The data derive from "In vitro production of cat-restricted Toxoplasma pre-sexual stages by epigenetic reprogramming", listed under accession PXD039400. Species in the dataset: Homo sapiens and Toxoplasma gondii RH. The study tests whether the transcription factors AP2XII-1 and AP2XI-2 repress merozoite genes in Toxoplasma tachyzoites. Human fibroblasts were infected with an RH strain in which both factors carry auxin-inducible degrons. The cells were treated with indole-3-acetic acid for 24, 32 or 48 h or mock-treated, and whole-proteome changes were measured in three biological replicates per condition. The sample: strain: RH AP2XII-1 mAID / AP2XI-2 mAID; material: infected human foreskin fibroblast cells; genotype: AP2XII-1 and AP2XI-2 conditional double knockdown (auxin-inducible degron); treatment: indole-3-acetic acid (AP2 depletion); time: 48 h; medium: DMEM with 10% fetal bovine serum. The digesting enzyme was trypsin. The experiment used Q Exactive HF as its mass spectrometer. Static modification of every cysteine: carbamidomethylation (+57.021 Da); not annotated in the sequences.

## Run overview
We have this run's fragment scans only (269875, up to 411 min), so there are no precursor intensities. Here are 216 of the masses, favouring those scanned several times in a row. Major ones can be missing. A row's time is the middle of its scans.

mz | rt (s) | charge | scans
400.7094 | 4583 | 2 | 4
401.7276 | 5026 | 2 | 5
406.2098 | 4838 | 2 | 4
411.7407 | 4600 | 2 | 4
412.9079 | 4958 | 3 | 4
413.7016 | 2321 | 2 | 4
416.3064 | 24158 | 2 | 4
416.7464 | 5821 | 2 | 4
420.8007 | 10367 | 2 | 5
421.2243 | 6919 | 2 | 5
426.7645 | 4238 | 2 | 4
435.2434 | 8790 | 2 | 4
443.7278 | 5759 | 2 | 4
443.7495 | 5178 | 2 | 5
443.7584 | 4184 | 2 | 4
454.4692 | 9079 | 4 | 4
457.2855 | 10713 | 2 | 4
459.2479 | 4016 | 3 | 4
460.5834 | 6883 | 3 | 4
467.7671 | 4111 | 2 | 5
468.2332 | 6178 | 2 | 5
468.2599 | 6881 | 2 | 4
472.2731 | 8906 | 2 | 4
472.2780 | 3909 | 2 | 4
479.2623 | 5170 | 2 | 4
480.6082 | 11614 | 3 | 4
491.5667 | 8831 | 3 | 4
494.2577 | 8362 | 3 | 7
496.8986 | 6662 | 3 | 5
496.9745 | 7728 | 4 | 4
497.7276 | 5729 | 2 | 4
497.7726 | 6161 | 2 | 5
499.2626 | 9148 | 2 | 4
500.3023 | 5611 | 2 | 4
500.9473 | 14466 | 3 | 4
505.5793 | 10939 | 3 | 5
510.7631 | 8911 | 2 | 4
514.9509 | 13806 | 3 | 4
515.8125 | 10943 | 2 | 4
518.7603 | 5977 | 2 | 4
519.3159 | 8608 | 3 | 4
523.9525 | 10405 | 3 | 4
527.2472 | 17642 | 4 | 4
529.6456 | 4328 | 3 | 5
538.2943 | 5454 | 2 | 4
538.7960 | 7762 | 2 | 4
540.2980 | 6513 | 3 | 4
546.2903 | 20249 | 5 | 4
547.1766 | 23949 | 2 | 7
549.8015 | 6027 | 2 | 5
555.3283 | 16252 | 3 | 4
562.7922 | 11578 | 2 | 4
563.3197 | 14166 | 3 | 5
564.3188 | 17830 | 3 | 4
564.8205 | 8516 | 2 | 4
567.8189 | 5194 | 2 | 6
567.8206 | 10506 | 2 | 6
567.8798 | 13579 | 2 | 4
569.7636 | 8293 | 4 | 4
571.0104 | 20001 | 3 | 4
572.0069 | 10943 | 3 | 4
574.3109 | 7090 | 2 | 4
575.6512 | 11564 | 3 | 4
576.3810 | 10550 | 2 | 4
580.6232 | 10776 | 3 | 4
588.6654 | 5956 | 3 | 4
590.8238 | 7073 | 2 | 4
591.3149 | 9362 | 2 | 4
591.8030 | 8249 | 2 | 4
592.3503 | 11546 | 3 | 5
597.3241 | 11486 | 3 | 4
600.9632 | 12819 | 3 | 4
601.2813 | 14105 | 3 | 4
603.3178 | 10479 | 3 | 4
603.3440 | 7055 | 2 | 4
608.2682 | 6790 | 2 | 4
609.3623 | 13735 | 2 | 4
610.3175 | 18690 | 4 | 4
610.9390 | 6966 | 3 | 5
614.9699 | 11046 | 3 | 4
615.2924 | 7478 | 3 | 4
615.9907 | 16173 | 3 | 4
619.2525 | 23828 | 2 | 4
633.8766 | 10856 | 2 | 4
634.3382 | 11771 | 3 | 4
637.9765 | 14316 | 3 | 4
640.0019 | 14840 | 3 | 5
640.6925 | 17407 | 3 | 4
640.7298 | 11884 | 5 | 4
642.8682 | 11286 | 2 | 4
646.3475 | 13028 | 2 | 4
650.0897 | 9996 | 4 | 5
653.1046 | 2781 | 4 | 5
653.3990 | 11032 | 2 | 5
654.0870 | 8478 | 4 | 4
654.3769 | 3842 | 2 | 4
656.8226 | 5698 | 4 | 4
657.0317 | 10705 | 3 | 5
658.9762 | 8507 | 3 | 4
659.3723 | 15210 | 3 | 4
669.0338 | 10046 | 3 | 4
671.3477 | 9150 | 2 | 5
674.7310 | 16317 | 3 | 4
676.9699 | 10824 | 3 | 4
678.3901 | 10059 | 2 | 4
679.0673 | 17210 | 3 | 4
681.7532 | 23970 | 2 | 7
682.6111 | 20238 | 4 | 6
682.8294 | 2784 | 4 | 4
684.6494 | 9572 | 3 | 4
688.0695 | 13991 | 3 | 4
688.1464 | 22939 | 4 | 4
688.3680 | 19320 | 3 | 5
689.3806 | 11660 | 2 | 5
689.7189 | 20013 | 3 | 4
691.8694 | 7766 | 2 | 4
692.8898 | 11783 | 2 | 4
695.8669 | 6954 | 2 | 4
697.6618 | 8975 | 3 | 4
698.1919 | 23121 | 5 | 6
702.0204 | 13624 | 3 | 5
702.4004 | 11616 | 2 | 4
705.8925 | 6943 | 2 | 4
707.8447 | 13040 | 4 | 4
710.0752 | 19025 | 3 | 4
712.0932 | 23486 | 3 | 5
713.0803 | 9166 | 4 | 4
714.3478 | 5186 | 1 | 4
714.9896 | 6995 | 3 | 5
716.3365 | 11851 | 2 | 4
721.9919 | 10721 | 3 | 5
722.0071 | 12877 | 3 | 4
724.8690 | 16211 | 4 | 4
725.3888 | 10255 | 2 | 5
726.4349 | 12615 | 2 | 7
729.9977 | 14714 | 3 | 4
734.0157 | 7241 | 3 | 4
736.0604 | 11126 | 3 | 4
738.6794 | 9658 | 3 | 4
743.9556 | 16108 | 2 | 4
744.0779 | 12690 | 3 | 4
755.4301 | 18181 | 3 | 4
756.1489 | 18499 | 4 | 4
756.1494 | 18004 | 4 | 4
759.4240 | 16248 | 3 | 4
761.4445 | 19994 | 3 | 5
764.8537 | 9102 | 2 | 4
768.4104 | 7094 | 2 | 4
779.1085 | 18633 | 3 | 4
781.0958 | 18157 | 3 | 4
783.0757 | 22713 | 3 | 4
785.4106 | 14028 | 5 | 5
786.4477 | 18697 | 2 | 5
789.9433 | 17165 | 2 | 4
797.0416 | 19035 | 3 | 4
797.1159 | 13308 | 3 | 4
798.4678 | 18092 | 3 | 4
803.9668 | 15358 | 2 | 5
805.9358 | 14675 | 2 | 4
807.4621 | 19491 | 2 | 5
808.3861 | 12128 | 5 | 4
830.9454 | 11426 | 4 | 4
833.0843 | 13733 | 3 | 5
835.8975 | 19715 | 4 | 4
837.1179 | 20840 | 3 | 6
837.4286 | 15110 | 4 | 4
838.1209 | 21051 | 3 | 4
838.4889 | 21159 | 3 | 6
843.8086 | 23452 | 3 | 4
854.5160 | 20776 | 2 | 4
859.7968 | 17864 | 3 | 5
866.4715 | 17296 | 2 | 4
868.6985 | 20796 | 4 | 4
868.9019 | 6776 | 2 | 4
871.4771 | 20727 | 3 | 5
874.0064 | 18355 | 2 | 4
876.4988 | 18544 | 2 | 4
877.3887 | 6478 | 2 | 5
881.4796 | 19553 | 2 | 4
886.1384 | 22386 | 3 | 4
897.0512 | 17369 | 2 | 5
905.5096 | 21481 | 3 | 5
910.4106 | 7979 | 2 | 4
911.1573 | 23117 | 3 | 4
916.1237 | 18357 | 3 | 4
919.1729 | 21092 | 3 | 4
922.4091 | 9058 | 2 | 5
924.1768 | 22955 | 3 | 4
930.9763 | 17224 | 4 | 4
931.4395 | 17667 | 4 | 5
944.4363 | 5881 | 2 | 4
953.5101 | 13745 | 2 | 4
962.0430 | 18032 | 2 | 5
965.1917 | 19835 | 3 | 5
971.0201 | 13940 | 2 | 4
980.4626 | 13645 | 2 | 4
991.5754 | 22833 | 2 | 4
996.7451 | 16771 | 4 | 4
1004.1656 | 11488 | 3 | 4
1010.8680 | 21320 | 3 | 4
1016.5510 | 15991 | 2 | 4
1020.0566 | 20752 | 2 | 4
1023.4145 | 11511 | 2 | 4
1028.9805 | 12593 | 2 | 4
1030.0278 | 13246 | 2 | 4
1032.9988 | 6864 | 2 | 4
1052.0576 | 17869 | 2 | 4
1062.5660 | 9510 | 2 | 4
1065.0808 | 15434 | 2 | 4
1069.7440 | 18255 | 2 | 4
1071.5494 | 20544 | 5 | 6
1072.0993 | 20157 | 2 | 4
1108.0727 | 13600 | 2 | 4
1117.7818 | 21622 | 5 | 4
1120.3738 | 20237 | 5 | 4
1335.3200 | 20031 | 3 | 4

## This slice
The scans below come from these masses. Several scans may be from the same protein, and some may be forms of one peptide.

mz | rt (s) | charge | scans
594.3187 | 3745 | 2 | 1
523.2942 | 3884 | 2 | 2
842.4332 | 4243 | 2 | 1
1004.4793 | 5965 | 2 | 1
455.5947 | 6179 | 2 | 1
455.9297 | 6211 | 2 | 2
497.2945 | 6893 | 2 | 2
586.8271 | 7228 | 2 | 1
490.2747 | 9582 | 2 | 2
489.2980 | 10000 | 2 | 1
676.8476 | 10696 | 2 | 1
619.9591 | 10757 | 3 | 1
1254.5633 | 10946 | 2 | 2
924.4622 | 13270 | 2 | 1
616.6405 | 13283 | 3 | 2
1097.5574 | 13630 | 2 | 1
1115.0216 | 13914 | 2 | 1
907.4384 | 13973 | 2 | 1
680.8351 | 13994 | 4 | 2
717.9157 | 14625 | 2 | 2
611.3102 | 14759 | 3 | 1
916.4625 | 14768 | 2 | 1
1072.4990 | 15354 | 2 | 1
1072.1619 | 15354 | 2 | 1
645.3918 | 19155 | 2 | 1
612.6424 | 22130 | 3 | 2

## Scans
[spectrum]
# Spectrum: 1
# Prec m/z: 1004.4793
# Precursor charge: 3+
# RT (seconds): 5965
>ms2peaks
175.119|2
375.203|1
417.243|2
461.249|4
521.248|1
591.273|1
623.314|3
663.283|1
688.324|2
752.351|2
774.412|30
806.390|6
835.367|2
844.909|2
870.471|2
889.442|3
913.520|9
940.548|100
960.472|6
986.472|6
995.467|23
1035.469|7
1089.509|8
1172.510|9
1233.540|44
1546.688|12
Assigned peaks: no ion series assigned
What it could be: unknown

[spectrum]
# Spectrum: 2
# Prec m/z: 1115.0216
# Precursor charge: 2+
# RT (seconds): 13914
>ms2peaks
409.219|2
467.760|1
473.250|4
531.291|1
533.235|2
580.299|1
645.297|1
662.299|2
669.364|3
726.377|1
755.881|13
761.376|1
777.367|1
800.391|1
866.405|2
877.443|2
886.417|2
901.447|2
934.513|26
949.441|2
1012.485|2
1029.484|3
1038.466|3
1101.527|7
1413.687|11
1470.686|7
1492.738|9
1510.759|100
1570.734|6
Assigned peaks: 409.219 y3 | 800.391 y6 | 901.447 y7 | 1029.484 y8 | 1413.687 y12 | 1510.759 y13 | 755.881 y13++ | 1012.485 y8-NH3 | 1492.738 y13-H2O
What it could be:
#1 CLECGVPPSSIQTYIDSFR: probable, 90%
Protein: aspartate--tRNA ligase (BN1205_046930, V4ZGI5, Toxoplasma gondii)

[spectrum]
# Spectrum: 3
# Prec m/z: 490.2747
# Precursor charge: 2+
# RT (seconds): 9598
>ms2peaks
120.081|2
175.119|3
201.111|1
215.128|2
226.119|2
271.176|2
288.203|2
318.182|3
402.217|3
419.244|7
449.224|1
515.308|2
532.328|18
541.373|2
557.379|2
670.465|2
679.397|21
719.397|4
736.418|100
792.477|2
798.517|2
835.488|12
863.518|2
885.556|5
Assigned peaks: 175.119 y1 | 288.203 y2 | 419.244 y3 | 532.328 y4 | 679.397 y5 | 736.418 y6 | 835.488 y7 | 271.176 y2-NH3 | 402.217 y3-NH3 | 719.397 y6-NH3 | 226.119 b3-H2O | 318.182 int GFL | 449.224 int GFLM | 120.081 imm F
What it could be:
#1 GSVGFLMLR: confident, 99%
Protein: aspartate--tRNA ligase (BN1205_046930, V4ZGI5, Toxoplasma gondii)

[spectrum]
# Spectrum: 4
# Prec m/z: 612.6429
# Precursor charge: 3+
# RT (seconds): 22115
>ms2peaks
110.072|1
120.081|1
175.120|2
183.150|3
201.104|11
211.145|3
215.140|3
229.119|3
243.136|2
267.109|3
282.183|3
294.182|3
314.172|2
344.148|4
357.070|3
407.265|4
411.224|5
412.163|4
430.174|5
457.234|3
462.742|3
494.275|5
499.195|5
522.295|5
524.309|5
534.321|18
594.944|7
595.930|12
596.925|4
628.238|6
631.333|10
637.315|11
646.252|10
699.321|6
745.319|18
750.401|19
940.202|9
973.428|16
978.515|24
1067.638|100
Assigned peaks: 294.182 y2 | 407.265 y3 | 522.295 y4 | 637.315 y5 | 750.401 y6 | 978.515 y8 | 267.109 b2 | 430.174 b3 | 646.252 b5 | 745.319 b6 | 973.428 b8 | 412.163 b3-H2O | 499.195 b4-H2O | 628.238 b5-H2O | 344.148 int LDD | 110.072 imm H | 120.081 imm F
What it could be:
#1 EHYSEVLDLLDDLFK: confident, 99%
Protein: aspartate--tRNA ligase (BN1205_046930, V4ZGI5, Toxoplasma gondii)

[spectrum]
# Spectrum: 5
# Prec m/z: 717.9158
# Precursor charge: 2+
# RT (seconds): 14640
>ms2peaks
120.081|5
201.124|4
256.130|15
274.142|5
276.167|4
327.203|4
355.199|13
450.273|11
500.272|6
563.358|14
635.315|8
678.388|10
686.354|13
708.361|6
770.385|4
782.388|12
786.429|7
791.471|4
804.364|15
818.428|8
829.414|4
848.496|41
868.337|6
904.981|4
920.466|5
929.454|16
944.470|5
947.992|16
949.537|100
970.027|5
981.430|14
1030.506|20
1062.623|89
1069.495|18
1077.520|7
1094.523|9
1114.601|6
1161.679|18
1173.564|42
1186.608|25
Assigned peaks: 450.273 y4 | 563.358 y5 | 678.388 y6 | 791.471 y7 | 848.496 y8 | 949.537 y9 | 1062.623 y10 | 1161.679 y11 | 274.142 b3 | 256.130 b3-H2O | 355.199 b4-H2O | 201.124 int TV | 120.081 imm F
What it could be:
#1 TATVITGLDLFGVK: confident, 99%
Protein: Translation initiation factor SUI1 domain-containing protein (BN1205_077390, B9PLE9, Toxoplasma gondii)

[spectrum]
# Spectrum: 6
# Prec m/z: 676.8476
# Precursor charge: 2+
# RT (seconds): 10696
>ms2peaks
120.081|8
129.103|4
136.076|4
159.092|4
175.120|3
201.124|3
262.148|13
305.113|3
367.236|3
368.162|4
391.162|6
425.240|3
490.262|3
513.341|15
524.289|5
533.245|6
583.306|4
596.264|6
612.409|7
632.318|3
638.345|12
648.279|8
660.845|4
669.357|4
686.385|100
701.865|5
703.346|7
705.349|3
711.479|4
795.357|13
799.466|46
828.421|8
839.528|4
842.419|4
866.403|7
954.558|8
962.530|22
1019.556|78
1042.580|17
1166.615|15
Assigned peaks: 175.120 y1 | 262.148 y2 | 490.262 y4 | 686.385 y6 | 799.466 y7 | 962.530 y8 | 1019.556 y9 | 1166.615 y10 | 391.162 b4 | 669.357 y6-NH3 | 368.162 int FGY | 425.240 int PVID | 120.081 imm F | 136.076 imm Y
What it could be:
#1 DAFGYLPVIDSR: confident, 99%
Protein: aspartate--tRNA ligase (BN1205_046930, V4ZGI5, Toxoplasma gondii)

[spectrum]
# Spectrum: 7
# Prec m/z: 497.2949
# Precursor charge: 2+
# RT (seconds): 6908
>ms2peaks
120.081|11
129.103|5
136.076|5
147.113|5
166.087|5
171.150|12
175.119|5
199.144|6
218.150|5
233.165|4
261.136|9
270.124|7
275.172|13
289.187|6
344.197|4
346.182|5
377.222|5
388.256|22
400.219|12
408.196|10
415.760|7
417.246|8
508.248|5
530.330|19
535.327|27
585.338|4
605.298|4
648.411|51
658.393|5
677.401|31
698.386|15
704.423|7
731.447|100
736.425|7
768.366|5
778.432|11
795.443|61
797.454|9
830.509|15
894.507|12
Assigned peaks: 147.113 y1 | 218.150 y2 | 275.172 y3 | 388.256 y4 | 535.327 y5 | 648.411 y6 | 795.443 y7 | 894.507 y8 | 199.144 b2 | 346.182 b3 | 129.103 y1-H2O | 731.447 y7-CH4SO | 830.509 y8-CH4SO | 171.150 a2 | 408.196 int M(+15.99)LF | 120.081 imm F
What it could be:
#1 VVM(+15.99)LFLGAK: confident, 99%
Protein: aspartate--tRNA ligase (BN1205_046930, V4ZGI5, Toxoplasma gondii)
Another precursor seems to contribute: EWFLQAAK (2+), giving 289.187 y3 | 417.246 y4 | 530.330 y5 | 677.401 y6

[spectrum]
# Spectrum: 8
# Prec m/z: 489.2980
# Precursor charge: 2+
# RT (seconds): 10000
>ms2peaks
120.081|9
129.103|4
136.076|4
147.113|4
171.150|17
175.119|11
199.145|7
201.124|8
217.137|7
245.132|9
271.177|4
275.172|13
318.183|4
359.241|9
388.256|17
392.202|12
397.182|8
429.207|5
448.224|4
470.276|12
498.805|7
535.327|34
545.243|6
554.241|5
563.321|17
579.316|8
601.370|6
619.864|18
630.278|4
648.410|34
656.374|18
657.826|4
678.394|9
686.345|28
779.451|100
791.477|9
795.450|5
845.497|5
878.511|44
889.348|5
Compared with scan 7, the neutral mass is about 15.99 Da lighter. Recurring here: scan 7's b2, y1, y3, y4, y5 and y6. Moved by the same mass: scan 7's y7 to 779.451, y8 to 878.511.
Assigned peaks: 147.113 y1 | 275.172 y3 | 388.256 y4 | 535.327 y5 | 648.410 y6 | 779.451 y7 | 878.511 y8 | 199.145 b2 | 129.103 y1-H2O | 201.124 y2-NH3 | 171.150 a2 | 217.137 int ML-CO | 245.132 int ML | 318.183 int FLG | 392.202 int MLF | 120.081 imm F
What it could be:
#1 VVMLFLGAK: confident, 99%
Protein: aspartate--tRNA ligase (BN1205_046930, V4ZGI5, Toxoplasma gondii)

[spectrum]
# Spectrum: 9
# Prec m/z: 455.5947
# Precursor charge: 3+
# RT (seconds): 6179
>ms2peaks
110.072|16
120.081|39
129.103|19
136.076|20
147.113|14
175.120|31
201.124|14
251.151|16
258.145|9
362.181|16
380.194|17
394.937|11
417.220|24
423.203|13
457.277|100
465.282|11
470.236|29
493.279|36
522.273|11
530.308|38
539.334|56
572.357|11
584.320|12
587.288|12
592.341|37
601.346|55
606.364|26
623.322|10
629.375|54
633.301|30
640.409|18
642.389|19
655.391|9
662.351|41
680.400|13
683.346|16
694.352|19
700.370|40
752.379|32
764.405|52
Assigned peaks: 175.120 y1 | 572.357 y6 | 629.375 y7 | 423.203 b4 | 522.273 b5 | 623.322 b6 | 110.072 imm H
What it could be:
#1 HGDIVTLGGVGALR: probable, 90%
Protein: FHA domain-containing protein (BN1205_071940, A0A0F7UVI3, Toxoplasma gondii)

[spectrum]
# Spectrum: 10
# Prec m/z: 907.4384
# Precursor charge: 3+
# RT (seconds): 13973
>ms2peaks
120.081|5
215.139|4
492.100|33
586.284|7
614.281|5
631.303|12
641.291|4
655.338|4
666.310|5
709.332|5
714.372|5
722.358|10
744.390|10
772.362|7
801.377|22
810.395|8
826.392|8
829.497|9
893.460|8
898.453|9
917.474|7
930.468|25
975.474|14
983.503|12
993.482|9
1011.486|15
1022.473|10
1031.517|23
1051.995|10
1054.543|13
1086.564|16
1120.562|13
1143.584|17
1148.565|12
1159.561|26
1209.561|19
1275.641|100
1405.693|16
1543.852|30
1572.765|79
Assigned peaks: 631.303 y5 | 744.390 y6 | 930.468 y7 | 1031.517 y8 | 1275.641 y10 | 1572.765 y13 | 1051.995 y17++ | 1011.486 b8 | 1148.565 b9 | 614.281 y5-NH3 | 993.482 b8-H2O | 215.139 a2 | 120.081 imm F
What it could be:
#1 EIDLFHQQHPAEPFTWIEETPR: probable, 90%
Protein: aspartate--tRNA ligase (BN1205_046930, V4ZGI5, Toxoplasma gondii)

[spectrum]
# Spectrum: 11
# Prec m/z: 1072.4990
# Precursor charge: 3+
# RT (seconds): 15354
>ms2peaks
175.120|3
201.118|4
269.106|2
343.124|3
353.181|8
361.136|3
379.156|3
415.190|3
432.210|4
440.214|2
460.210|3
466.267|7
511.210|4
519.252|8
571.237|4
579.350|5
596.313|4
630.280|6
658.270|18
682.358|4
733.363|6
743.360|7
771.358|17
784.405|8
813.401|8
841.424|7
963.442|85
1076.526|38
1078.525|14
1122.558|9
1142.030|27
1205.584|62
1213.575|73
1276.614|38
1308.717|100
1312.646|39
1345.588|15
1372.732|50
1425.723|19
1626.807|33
Assigned peaks: 175.120 y1 | 519.252 y4 | 963.442 y8 | 1076.526 y9 | 1213.575 y10 | 1312.646 y11 | 1425.723 y12 | 813.401 y14++ | 1142.030 y21++ | 361.136 b4 | 460.210 b5 | 343.124 b4-H2O | 571.237 b6-H2O | 432.210 a5
What it could be:
#1 TDSGVEGEGVGEGDDAIAEIVHISEIDESQR at M+2: probable, 90%
Protein: FHA domain-containing protein (BN1205_071940, A0A0F7UVI3, Toxoplasma gondii)

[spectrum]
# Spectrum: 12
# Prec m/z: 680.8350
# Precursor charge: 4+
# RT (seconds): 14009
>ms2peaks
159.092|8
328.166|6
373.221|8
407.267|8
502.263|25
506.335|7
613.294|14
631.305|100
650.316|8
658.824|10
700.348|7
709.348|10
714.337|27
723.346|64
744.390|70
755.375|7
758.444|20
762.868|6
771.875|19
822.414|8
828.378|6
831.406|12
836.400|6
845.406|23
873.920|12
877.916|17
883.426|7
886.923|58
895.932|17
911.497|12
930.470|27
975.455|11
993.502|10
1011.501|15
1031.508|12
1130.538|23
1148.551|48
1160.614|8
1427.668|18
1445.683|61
The same neutral mass as scan 10, at another charge. The peaks in common include scan 10's b8, b9, y5, y6, y7 and y8.
Assigned peaks: 373.221 y3 | 502.263 y4 | 631.305 y5 | 744.390 y6 | 930.470 y7 | 1031.508 y8 | 755.375 b6 | 883.426 b7 | 1011.501 b8 | 1148.551 b9 | 658.824 b11++ | 1445.683 b12 | 723.346 b12++ | 771.875 b13++ | 845.406 b14++ | 895.932 b15++ | 1130.538 b9-H2O | 650.316 b11-NH3++ | 1427.668 b12-H2O | 714.337 b12-H2O++ | 762.868 b13-H2O++ | 836.400 b14-H2O++ | 886.923 b15-H2O++ | 159.092 imm W
What it could be:
#1 EIDLFHQQHPAEPFTWIEETPR: confident, 99%
Protein: aspartate--tRNA ligase (BN1205_046930, V4ZGI5, Toxoplasma gondii)

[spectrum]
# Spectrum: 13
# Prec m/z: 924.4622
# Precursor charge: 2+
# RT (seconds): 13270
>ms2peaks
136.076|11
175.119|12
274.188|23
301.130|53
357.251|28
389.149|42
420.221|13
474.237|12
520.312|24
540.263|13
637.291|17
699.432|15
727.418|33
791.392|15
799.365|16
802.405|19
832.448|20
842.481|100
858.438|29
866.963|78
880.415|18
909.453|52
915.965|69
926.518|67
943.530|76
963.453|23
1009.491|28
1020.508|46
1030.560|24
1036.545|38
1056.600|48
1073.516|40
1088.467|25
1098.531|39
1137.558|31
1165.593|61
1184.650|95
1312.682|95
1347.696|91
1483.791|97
Assigned peaks: 357.251 y3 | 520.312 y4 | 1184.650 y9 | 301.130 b2 | 1483.791 y12-CH4SO | 136.076 imm Y
What it could be:
#1 YHTDFYM(+15.99)LLQYPLK: probable, 90%
Protein: aspartate--tRNA ligase (BN1205_046930, V4ZGI5, Toxoplasma gondii)

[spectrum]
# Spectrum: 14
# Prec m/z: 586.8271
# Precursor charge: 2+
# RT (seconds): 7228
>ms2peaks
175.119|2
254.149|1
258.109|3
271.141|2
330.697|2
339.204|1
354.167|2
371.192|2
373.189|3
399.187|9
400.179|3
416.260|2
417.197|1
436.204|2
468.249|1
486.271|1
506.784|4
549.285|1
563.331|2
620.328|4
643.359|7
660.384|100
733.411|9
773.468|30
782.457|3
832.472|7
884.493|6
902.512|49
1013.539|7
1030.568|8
Assigned peaks: 175.119 y1 | 416.260 y3 | 563.331 y4 | 660.384 y5 | 330.697 y5++ | 773.468 y6 | 902.512 y7 | 1030.568 y8 | 271.141 b3 | 400.179 b4 | 643.359 y5-NH3 | 884.493 y7-H2O | 1013.539 y8-NH3 | 506.784 y8-H2O++ | 258.109 int QE | 371.192 int QEL | 373.189 int PFQ | 468.249 int QELP | 486.271 int LPFQ
What it could be:
#1 AAQELPFQLR: confident, 99%
Protein: aspartate--tRNA ligase (BN1205_046930, V4ZGI5, Toxoplasma gondii)

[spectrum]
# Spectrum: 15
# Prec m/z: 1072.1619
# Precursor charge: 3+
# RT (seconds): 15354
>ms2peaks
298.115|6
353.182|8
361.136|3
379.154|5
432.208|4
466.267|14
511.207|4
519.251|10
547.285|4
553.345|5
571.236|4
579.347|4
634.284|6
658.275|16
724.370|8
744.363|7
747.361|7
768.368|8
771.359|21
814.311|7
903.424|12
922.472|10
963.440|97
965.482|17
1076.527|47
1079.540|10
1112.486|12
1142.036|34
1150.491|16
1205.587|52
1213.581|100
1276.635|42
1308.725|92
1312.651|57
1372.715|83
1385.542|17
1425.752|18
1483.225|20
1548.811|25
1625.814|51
Assigned peaks: 519.251 y4 | 634.284 y5 | 747.361 y6 | 963.440 y8 | 1076.527 y9 | 1213.581 y10 | 1312.651 y11 | 1425.752 y12 | 1625.814 y14 | 1142.036 y21++ | 361.136 b4 | 571.236 b6-H2O | 814.311 b9-H2O
What it could be:
#1 TDSGVEGEGVGEGDDAIAEIVHISEIDESQR at M+1: probable, 90%
Protein: FHA domain-containing protein (BN1205_071940, A0A0F7UVI3, Toxoplasma gondii)

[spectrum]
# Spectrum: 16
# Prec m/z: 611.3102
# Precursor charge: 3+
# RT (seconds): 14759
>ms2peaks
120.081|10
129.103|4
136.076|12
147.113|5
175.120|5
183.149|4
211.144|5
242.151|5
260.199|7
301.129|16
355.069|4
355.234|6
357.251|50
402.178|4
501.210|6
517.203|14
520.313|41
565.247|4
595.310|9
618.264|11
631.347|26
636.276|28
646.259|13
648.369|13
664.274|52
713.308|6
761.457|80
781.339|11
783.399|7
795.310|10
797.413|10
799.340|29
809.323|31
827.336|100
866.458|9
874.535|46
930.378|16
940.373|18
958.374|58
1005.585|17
Relative to scan 13, the neutral mass is about 16.00 Da lighter. The peaks in common include scan 13's b2, y3 and y4.
Assigned peaks: 147.113 y1 | 260.199 y2 | 357.251 y3 | 520.313 y4 | 648.369 y5 | 761.457 y6 | 874.535 y7 | 1005.585 y8 | 301.129 b2 | 402.178 b3 | 517.203 b4 | 664.274 b5 | 827.336 b6 | 958.374 b7 | 129.103 y1-H2O | 631.347 y5-NH3 | 646.259 b5-H2O | 809.323 b6-H2O | 940.373 b7-H2O | 636.276 a5 | 799.340 a6 | 930.378 a7 | 183.149 int PL-CO | 211.144 int PL | 242.151 int LQ | 355.234 int LLQ | 501.210 int HTDF | 120.081 imm F | 136.076 imm Y
What it could be:
#1 YHTDFYMLLQYPLK: confident, 99%
Protein: aspartate--tRNA ligase (BN1205_046930, V4ZGI5, Toxoplasma gondii)

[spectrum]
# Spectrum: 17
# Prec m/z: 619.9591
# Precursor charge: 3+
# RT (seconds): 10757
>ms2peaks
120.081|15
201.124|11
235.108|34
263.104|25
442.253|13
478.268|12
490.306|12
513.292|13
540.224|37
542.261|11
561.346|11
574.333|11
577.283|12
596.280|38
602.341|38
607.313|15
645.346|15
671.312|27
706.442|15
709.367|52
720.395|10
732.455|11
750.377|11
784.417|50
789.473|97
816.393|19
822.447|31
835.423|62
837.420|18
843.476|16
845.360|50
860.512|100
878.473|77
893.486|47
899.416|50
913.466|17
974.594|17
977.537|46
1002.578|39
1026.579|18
Assigned peaks: 542.261 y4 | 671.312 y5 | 899.416 y7 | 540.224 b4 | 845.360 b7 | 478.268 y4-CH4SO | 720.395 y6-CH4SO | 835.423 y7-CH4SO | 120.081 imm F
What it could be:
#1 HLCEFTGLDLEM(+15.99)TFK at M+1: likely, 70%
Protein: aspartate--tRNA ligase (BN1205_046930, V4ZGI5, Toxoplasma gondii), if the peptide is right

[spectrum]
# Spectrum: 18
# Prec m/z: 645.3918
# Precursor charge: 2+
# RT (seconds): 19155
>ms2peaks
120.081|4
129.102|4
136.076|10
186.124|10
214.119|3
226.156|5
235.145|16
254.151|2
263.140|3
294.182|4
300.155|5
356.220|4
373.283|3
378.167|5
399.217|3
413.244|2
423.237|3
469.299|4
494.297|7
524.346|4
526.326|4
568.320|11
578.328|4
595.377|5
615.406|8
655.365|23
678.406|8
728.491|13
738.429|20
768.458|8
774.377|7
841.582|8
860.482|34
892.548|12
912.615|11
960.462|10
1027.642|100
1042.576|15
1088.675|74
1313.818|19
Assigned peaks: 373.283 y3 | 615.406 y5 | 728.491 y6 | 841.582 y7 | 912.615 y8 | 1027.642 y9 | 263.140 b2 | 378.167 b3 | 129.102 y1-H2O | 235.145 a2 | 300.155 int DAL | 356.220 int LLE | 413.244 int DALL | 136.076 imm Y
What it could be:
#1 YVDALLLELLK: confident, 99%
Protein: FHA domain-containing protein (BN1205_071940, A0A0F7UVI3, Toxoplasma gondii)

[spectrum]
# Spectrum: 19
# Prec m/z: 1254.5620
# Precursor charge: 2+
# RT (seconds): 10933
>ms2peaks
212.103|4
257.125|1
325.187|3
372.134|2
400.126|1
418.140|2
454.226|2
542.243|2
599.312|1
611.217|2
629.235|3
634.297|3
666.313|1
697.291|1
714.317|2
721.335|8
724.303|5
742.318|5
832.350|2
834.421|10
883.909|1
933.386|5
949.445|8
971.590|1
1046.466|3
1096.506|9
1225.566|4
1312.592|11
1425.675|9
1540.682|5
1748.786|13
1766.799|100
Assigned peaks: 634.297 y5 | 721.335 y6 | 834.421 y7 | 949.445 y8 | 1096.506 y9 | 1225.566 y10 | 1312.592 y11 | 1425.675 y12 | 1540.682 y13 | 1766.799 y15 | 883.909 y15++ | 418.140 b4 | 629.235 b6 | 742.318 b7 | 1748.786 y15-H2O | 400.126 b4-H2O | 611.217 b6-H2O | 724.303 b7-H2O | 212.103 int PN | 325.187 int PNI | 372.134 int CPN | 542.243 int PEDLS | 666.313 int PNIPED
What it could be:
#1 EAGCPNIPEDLSEFDLSTEQEK: confident, 99%
Protein: aspartate--tRNA ligase (BN1205_046930, V4ZGI5, Toxoplasma gondii)

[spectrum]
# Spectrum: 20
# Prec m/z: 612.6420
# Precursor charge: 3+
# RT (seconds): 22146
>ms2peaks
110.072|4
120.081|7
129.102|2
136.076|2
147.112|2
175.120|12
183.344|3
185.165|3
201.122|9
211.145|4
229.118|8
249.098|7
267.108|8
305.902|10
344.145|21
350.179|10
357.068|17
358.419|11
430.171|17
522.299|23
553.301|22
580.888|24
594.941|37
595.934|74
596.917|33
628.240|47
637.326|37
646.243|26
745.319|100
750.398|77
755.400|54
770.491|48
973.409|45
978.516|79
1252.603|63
The same precursor as scan 4. The peaks in common include scan 4's b3, b5, b6, b8, y4, y5, y6 and y8.
Assigned peaks: 147.112 y1 | 522.299 y4 | 637.326 y5 | 750.398 y6 | 978.516 y8 | 267.108 b2 | 430.171 b3 | 646.243 b5 | 745.319 b6 | 973.409 b8 | 129.102 y1-H2O | 249.098 b2-H2O | 628.240 b5-H2O | 201.122 int EV-CO | 229.118 int EV | 344.145 int LDD | 110.072 imm H | 120.081 imm F | 136.076 imm Y
What it could be:
#1 EHYSEVLDLLDDLFK: confident, 99%
Protein: aspartate--tRNA ligase (BN1205_046930, V4ZGI5, Toxoplasma gondii)

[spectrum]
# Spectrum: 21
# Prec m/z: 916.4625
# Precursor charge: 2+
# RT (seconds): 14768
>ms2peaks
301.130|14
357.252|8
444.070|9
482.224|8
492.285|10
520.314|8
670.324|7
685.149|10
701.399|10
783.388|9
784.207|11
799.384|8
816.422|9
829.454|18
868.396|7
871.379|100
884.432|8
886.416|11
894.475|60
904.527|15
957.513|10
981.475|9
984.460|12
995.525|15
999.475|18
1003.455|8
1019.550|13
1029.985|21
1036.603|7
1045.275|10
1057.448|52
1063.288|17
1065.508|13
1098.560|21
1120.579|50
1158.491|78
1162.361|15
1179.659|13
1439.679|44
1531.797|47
The same neutral mass as scan 16, at another charge and at about the same time. The peaks in common include that scan's b2, y3 and y4.
Assigned peaks: 357.252 y3 | 520.314 y4 | 1531.797 y12 | 301.130 b2
What it could be:
#1 YHTDFYMLLQYPLK: possible, 60%
Protein: aspartate--tRNA ligase (BN1205_046930, V4ZGI5, Toxoplasma gondii), if the peptide is right

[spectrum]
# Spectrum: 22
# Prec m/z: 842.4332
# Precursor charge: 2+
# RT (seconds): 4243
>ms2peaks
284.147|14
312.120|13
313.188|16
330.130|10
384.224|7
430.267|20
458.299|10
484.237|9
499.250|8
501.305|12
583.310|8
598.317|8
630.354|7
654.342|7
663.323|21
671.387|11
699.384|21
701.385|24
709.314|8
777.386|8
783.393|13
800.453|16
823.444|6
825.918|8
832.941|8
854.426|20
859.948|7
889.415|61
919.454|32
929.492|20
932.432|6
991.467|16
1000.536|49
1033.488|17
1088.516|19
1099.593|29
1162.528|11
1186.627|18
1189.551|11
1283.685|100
Assigned peaks: 430.267 y4 | 501.305 y5 | 630.354 y6 | 701.385 y7 | 800.453 y8 | 929.492 y9 | 1000.536 y10 | 1099.593 y11 | 1186.627 y12 | 1283.685 y13 | 330.130 b3 | 312.120 b3-H2O | 583.310 int PSVAEV
What it could be:
#1 EEAAPSVAEVAEAPVSK: probable, 90%
Protein: aspartate--tRNA ligase (BN1205_046930, V4ZGI5, Toxoplasma gondii)

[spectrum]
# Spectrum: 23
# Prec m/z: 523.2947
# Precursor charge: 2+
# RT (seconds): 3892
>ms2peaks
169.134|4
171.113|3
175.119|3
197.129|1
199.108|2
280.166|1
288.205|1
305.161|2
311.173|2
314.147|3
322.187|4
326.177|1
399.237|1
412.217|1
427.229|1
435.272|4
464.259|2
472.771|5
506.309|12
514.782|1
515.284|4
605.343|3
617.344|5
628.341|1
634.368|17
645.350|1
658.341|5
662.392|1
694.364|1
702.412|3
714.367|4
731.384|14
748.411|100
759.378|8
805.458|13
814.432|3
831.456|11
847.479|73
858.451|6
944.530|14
Assigned peaks: 175.119 y1 | 322.187 y2 | 435.272 y3 | 506.309 y4 | 634.368 y5 | 748.411 y6 | 847.479 y7 | 944.530 y8 | 472.771 y8++ | 199.108 b2 | 412.217 b4 | 305.161 y2-NH3 | 617.344 y5-NH3 | 731.384 y6-NH3 | 464.259 y8-NH3++ | 280.166 b3-H2O | 171.113 a2 | 514.782 precursor-NH3++ | 169.134 int PV-CO | 197.129 int PV | 311.173 int PVN | 314.147 int NQA | 427.229 int NQAI
What it could be:
#1 TPVNQAIFR: confident, 99%
Protein: aspartate--tRNA ligase (BN1205_046930, V4ZGI5, Toxoplasma gondii)

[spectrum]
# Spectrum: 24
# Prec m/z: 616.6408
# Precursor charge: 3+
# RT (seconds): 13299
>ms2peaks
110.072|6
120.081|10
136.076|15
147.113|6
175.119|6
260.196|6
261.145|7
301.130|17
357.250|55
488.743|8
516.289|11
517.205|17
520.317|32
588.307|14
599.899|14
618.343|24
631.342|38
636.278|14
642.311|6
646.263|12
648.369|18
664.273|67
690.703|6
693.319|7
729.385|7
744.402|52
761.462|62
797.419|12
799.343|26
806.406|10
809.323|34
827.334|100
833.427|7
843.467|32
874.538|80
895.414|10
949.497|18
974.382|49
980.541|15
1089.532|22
The same neutral mass as scan 13, in a different charge state and at about the same time. Shared peaks include that scan's b2, y3 and y4.
Assigned peaks: 147.113 y1 | 260.196 y2 | 357.250 y3 | 520.317 y4 | 648.369 y5 | 761.462 y6 | 874.538 y7 | 301.130 b2 | 517.205 b4 | 664.273 b5 | 827.334 b6 | 974.382 b7 | 631.342 y5-NH3 | 646.263 b5-H2O | 809.323 b6-H2O | 636.278 a5 | 799.343 a6 | 110.072 imm H | 120.081 imm F | 136.076 imm Y
What it could be:
#1 YHTDFYM(+15.99)LLQYPLK: confident, 99%
Protein: aspartate--tRNA ligase (BN1205_046930, V4ZGI5, Toxoplasma gondii)

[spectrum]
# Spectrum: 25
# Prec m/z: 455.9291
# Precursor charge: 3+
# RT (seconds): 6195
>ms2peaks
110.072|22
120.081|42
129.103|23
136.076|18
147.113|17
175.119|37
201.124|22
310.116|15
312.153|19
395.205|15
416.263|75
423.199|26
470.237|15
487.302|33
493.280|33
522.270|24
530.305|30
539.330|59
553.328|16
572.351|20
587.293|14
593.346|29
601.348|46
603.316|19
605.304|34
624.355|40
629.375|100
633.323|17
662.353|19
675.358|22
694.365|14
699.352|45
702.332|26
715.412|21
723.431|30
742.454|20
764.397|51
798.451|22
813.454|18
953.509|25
Assigned peaks: 175.119 y1 | 416.263 y4 | 572.351 y6 | 629.375 y7 | 742.454 y8 | 310.116 b3 | 423.199 b4 | 522.270 b5 | 605.304 b6-H2O | 395.205 a4 | 110.072 imm H
What it could be:
#1 HGDIVTLGGVGALR at M+1: confident, 99%
Protein: FHA domain-containing protein (BN1205_071940, A0A0F7UVI3, Toxoplasma gondii)

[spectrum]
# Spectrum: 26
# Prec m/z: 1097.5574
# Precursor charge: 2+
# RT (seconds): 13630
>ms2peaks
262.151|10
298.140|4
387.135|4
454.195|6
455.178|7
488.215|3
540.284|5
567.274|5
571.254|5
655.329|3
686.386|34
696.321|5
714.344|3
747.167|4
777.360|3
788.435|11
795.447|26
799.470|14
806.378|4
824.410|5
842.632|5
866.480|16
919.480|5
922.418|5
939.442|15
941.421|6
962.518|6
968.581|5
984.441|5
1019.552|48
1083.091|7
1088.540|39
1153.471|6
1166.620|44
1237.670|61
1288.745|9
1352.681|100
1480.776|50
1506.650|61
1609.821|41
Compared with scan 6, this peptide measures about 841.42 Da heavier. The peaks in common include that scan's y2, y6, y7, y8, y9 and y10.
Assigned peaks: 262.151 y2 | 686.386 y6 | 799.470 y7 | 962.518 y8 | 1019.552 y9 | 1166.620 y10 | 1237.670 y11 | 1352.681 y12 | 1480.776 y13 | 1609.821 y14 | 919.480 y16++ | 714.344 b6 | 454.195 b4-H2O | 455.178 b4-NH3 | 567.274 b5-H2O | 696.321 b6-H2O | 824.410 b7-H2O | 939.442 b8-H2O | 1088.540 precursor-H2O++
What it could be:
#1 QVEDLEKDAFGYLPVIDSR: confident, 99%
Protein: aspartate--tRNA ligase (BN1205_046930, V4ZGI5, Toxoplasma gondii)

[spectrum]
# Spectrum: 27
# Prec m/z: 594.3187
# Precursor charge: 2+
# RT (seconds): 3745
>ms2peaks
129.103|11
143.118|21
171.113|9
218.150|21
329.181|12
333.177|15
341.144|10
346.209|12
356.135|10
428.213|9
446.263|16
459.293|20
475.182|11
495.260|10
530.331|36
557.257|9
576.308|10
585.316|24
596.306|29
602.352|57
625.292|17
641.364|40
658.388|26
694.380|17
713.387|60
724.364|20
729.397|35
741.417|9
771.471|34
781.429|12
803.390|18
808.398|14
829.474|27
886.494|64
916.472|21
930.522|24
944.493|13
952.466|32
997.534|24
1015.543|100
Assigned peaks: 218.150 y2 | 333.177 y3 | 446.263 y4 | 602.352 y6 | 829.474 y8 | 930.522 y9 | 129.103 y1-H2O | 713.387 y7-NH3 | 341.144 b3-H2O | 625.292 b6-H2O | 724.364 b7-H2O | 952.466 b9-H2O | 585.316 precursor-H2O++ | 329.181 int TVQ
What it could be:
#1 QETVQGVLDAK: confident, 99%
Protein: aspartate--tRNA ligase (BN1205_046930, V4ZGI5, Toxoplasma gondii)
Another precursor seems to contribute: AVEDLQALQAK (2+), giving 171.113 b2 | 346.209 y3 | 459.293 y4 | 530.331 y5 | 658.388 y6 | 771.471 y7 | 1015.543 y9

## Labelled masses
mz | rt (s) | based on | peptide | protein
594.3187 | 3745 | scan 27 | QETVQGVLDAK | aspartate--tRNA ligase (V4ZGI5)
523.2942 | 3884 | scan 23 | TPVNQAIFR | aspartate--tRNA ligase (V4ZGI5)
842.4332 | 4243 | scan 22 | EEAAPSVAEVAEAPVSK | aspartate--tRNA ligase (V4ZGI5)
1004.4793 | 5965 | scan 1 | no label | -
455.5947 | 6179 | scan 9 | HGDIVTLGGVGALR | FHA domain-containing protein (A0A0F7UVI3)
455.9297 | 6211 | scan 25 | HGDIVTLGGVGALR at M+1 | FHA domain-containing protein (A0A0F7UVI3)
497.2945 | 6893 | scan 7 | VVM(+15.99)LFLGAK | aspartate--tRNA ligase (V4ZGI5)
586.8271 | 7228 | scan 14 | AAQELPFQLR | aspartate--tRNA ligase (V4ZGI5)
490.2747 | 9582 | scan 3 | GSVGFLMLR | aspartate--tRNA ligase (V4ZGI5)
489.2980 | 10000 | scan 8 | VVMLFLGAK | aspartate--tRNA ligase (V4ZGI5)
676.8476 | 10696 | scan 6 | DAFGYLPVIDSR | aspartate--tRNA ligase (V4ZGI5)
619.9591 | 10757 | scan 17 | HLCEFTGLDLEM(+15.99)TFK at M+1 (uncertain) | aspartate--tRNA ligase (V4ZGI5), if the peptide is right
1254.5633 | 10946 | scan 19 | EAGCPNIPEDLSEFDLSTEQEK | aspartate--tRNA ligase (V4ZGI5)
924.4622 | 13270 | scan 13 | YHTDFYM(+15.99)LLQYPLK | aspartate--tRNA ligase (V4ZGI5)
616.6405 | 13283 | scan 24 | YHTDFYM(+15.99)LLQYPLK | aspartate--tRNA ligase (V4ZGI5)
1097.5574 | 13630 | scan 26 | QVEDLEKDAFGYLPVIDSR | aspartate--tRNA ligase (V4ZGI5)
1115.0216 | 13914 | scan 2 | CLECGVPPSSIQTYIDSFR | aspartate--tRNA ligase (V4ZGI5)
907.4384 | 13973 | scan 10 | EIDLFHQQHPAEPFTWIEETPR | aspartate--tRNA ligase (V4ZGI5)
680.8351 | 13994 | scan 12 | EIDLFHQQHPAEPFTWIEETPR | aspartate--tRNA ligase (V4ZGI5)
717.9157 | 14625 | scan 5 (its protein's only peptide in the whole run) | TATVITGLDLFGVK | Translation initiation factor SUI1 domain-containing protein (B9PLE9) (rests on one peptide)
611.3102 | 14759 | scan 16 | YHTDFYMLLQYPLK | aspartate--tRNA ligase (V4ZGI5)
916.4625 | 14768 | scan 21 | YHTDFYMLLQYPLK (uncertain) | aspartate--tRNA ligase (V4ZGI5), if the peptide is right
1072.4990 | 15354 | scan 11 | TDSGVEGEGVGEGDDAIAEIVHISEIDESQR at M+2 | FHA domain-containing protein (A0A0F7UVI3)
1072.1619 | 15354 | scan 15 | TDSGVEGEGVGEGDDAIAEIVHISEIDESQR at M+1 | FHA domain-containing protein (A0A0F7UVI3)
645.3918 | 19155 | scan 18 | YVDALLLELLK | FHA domain-containing protein (A0A0F7UVI3)
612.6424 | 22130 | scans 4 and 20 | EHYSEVLDLLDDLFK | aspartate--tRNA ligase (V4ZGI5)

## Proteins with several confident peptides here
- Scans 2, 3, 4, 6, 7, 8, 10, 12, 13, 14, 16, 19, 20, 22, 23, 24, 26 and 27: 13 peptides of aspartate--tRNA ligase (BN1205_046930, V4ZGI5, Toxoplasma gondii). These scans cover residues 238-254, 291-309, 343-351, 354-364, 418-427, 457-465, 565-579, 592-613, 625-646, 656-669, 714-732 and 748-756 of its 773 residues. Scans 17 and 21 may belong here too.
- Scans 9, 11, 15, 18 and 25: 3 peptides of FHA domain-containing protein (BN1205_071940, A0A0F7UVI3, Toxoplasma gondii). These scans cover residues 1064-1094, 1206-1219 and 1542-1552 of its 1865 residues.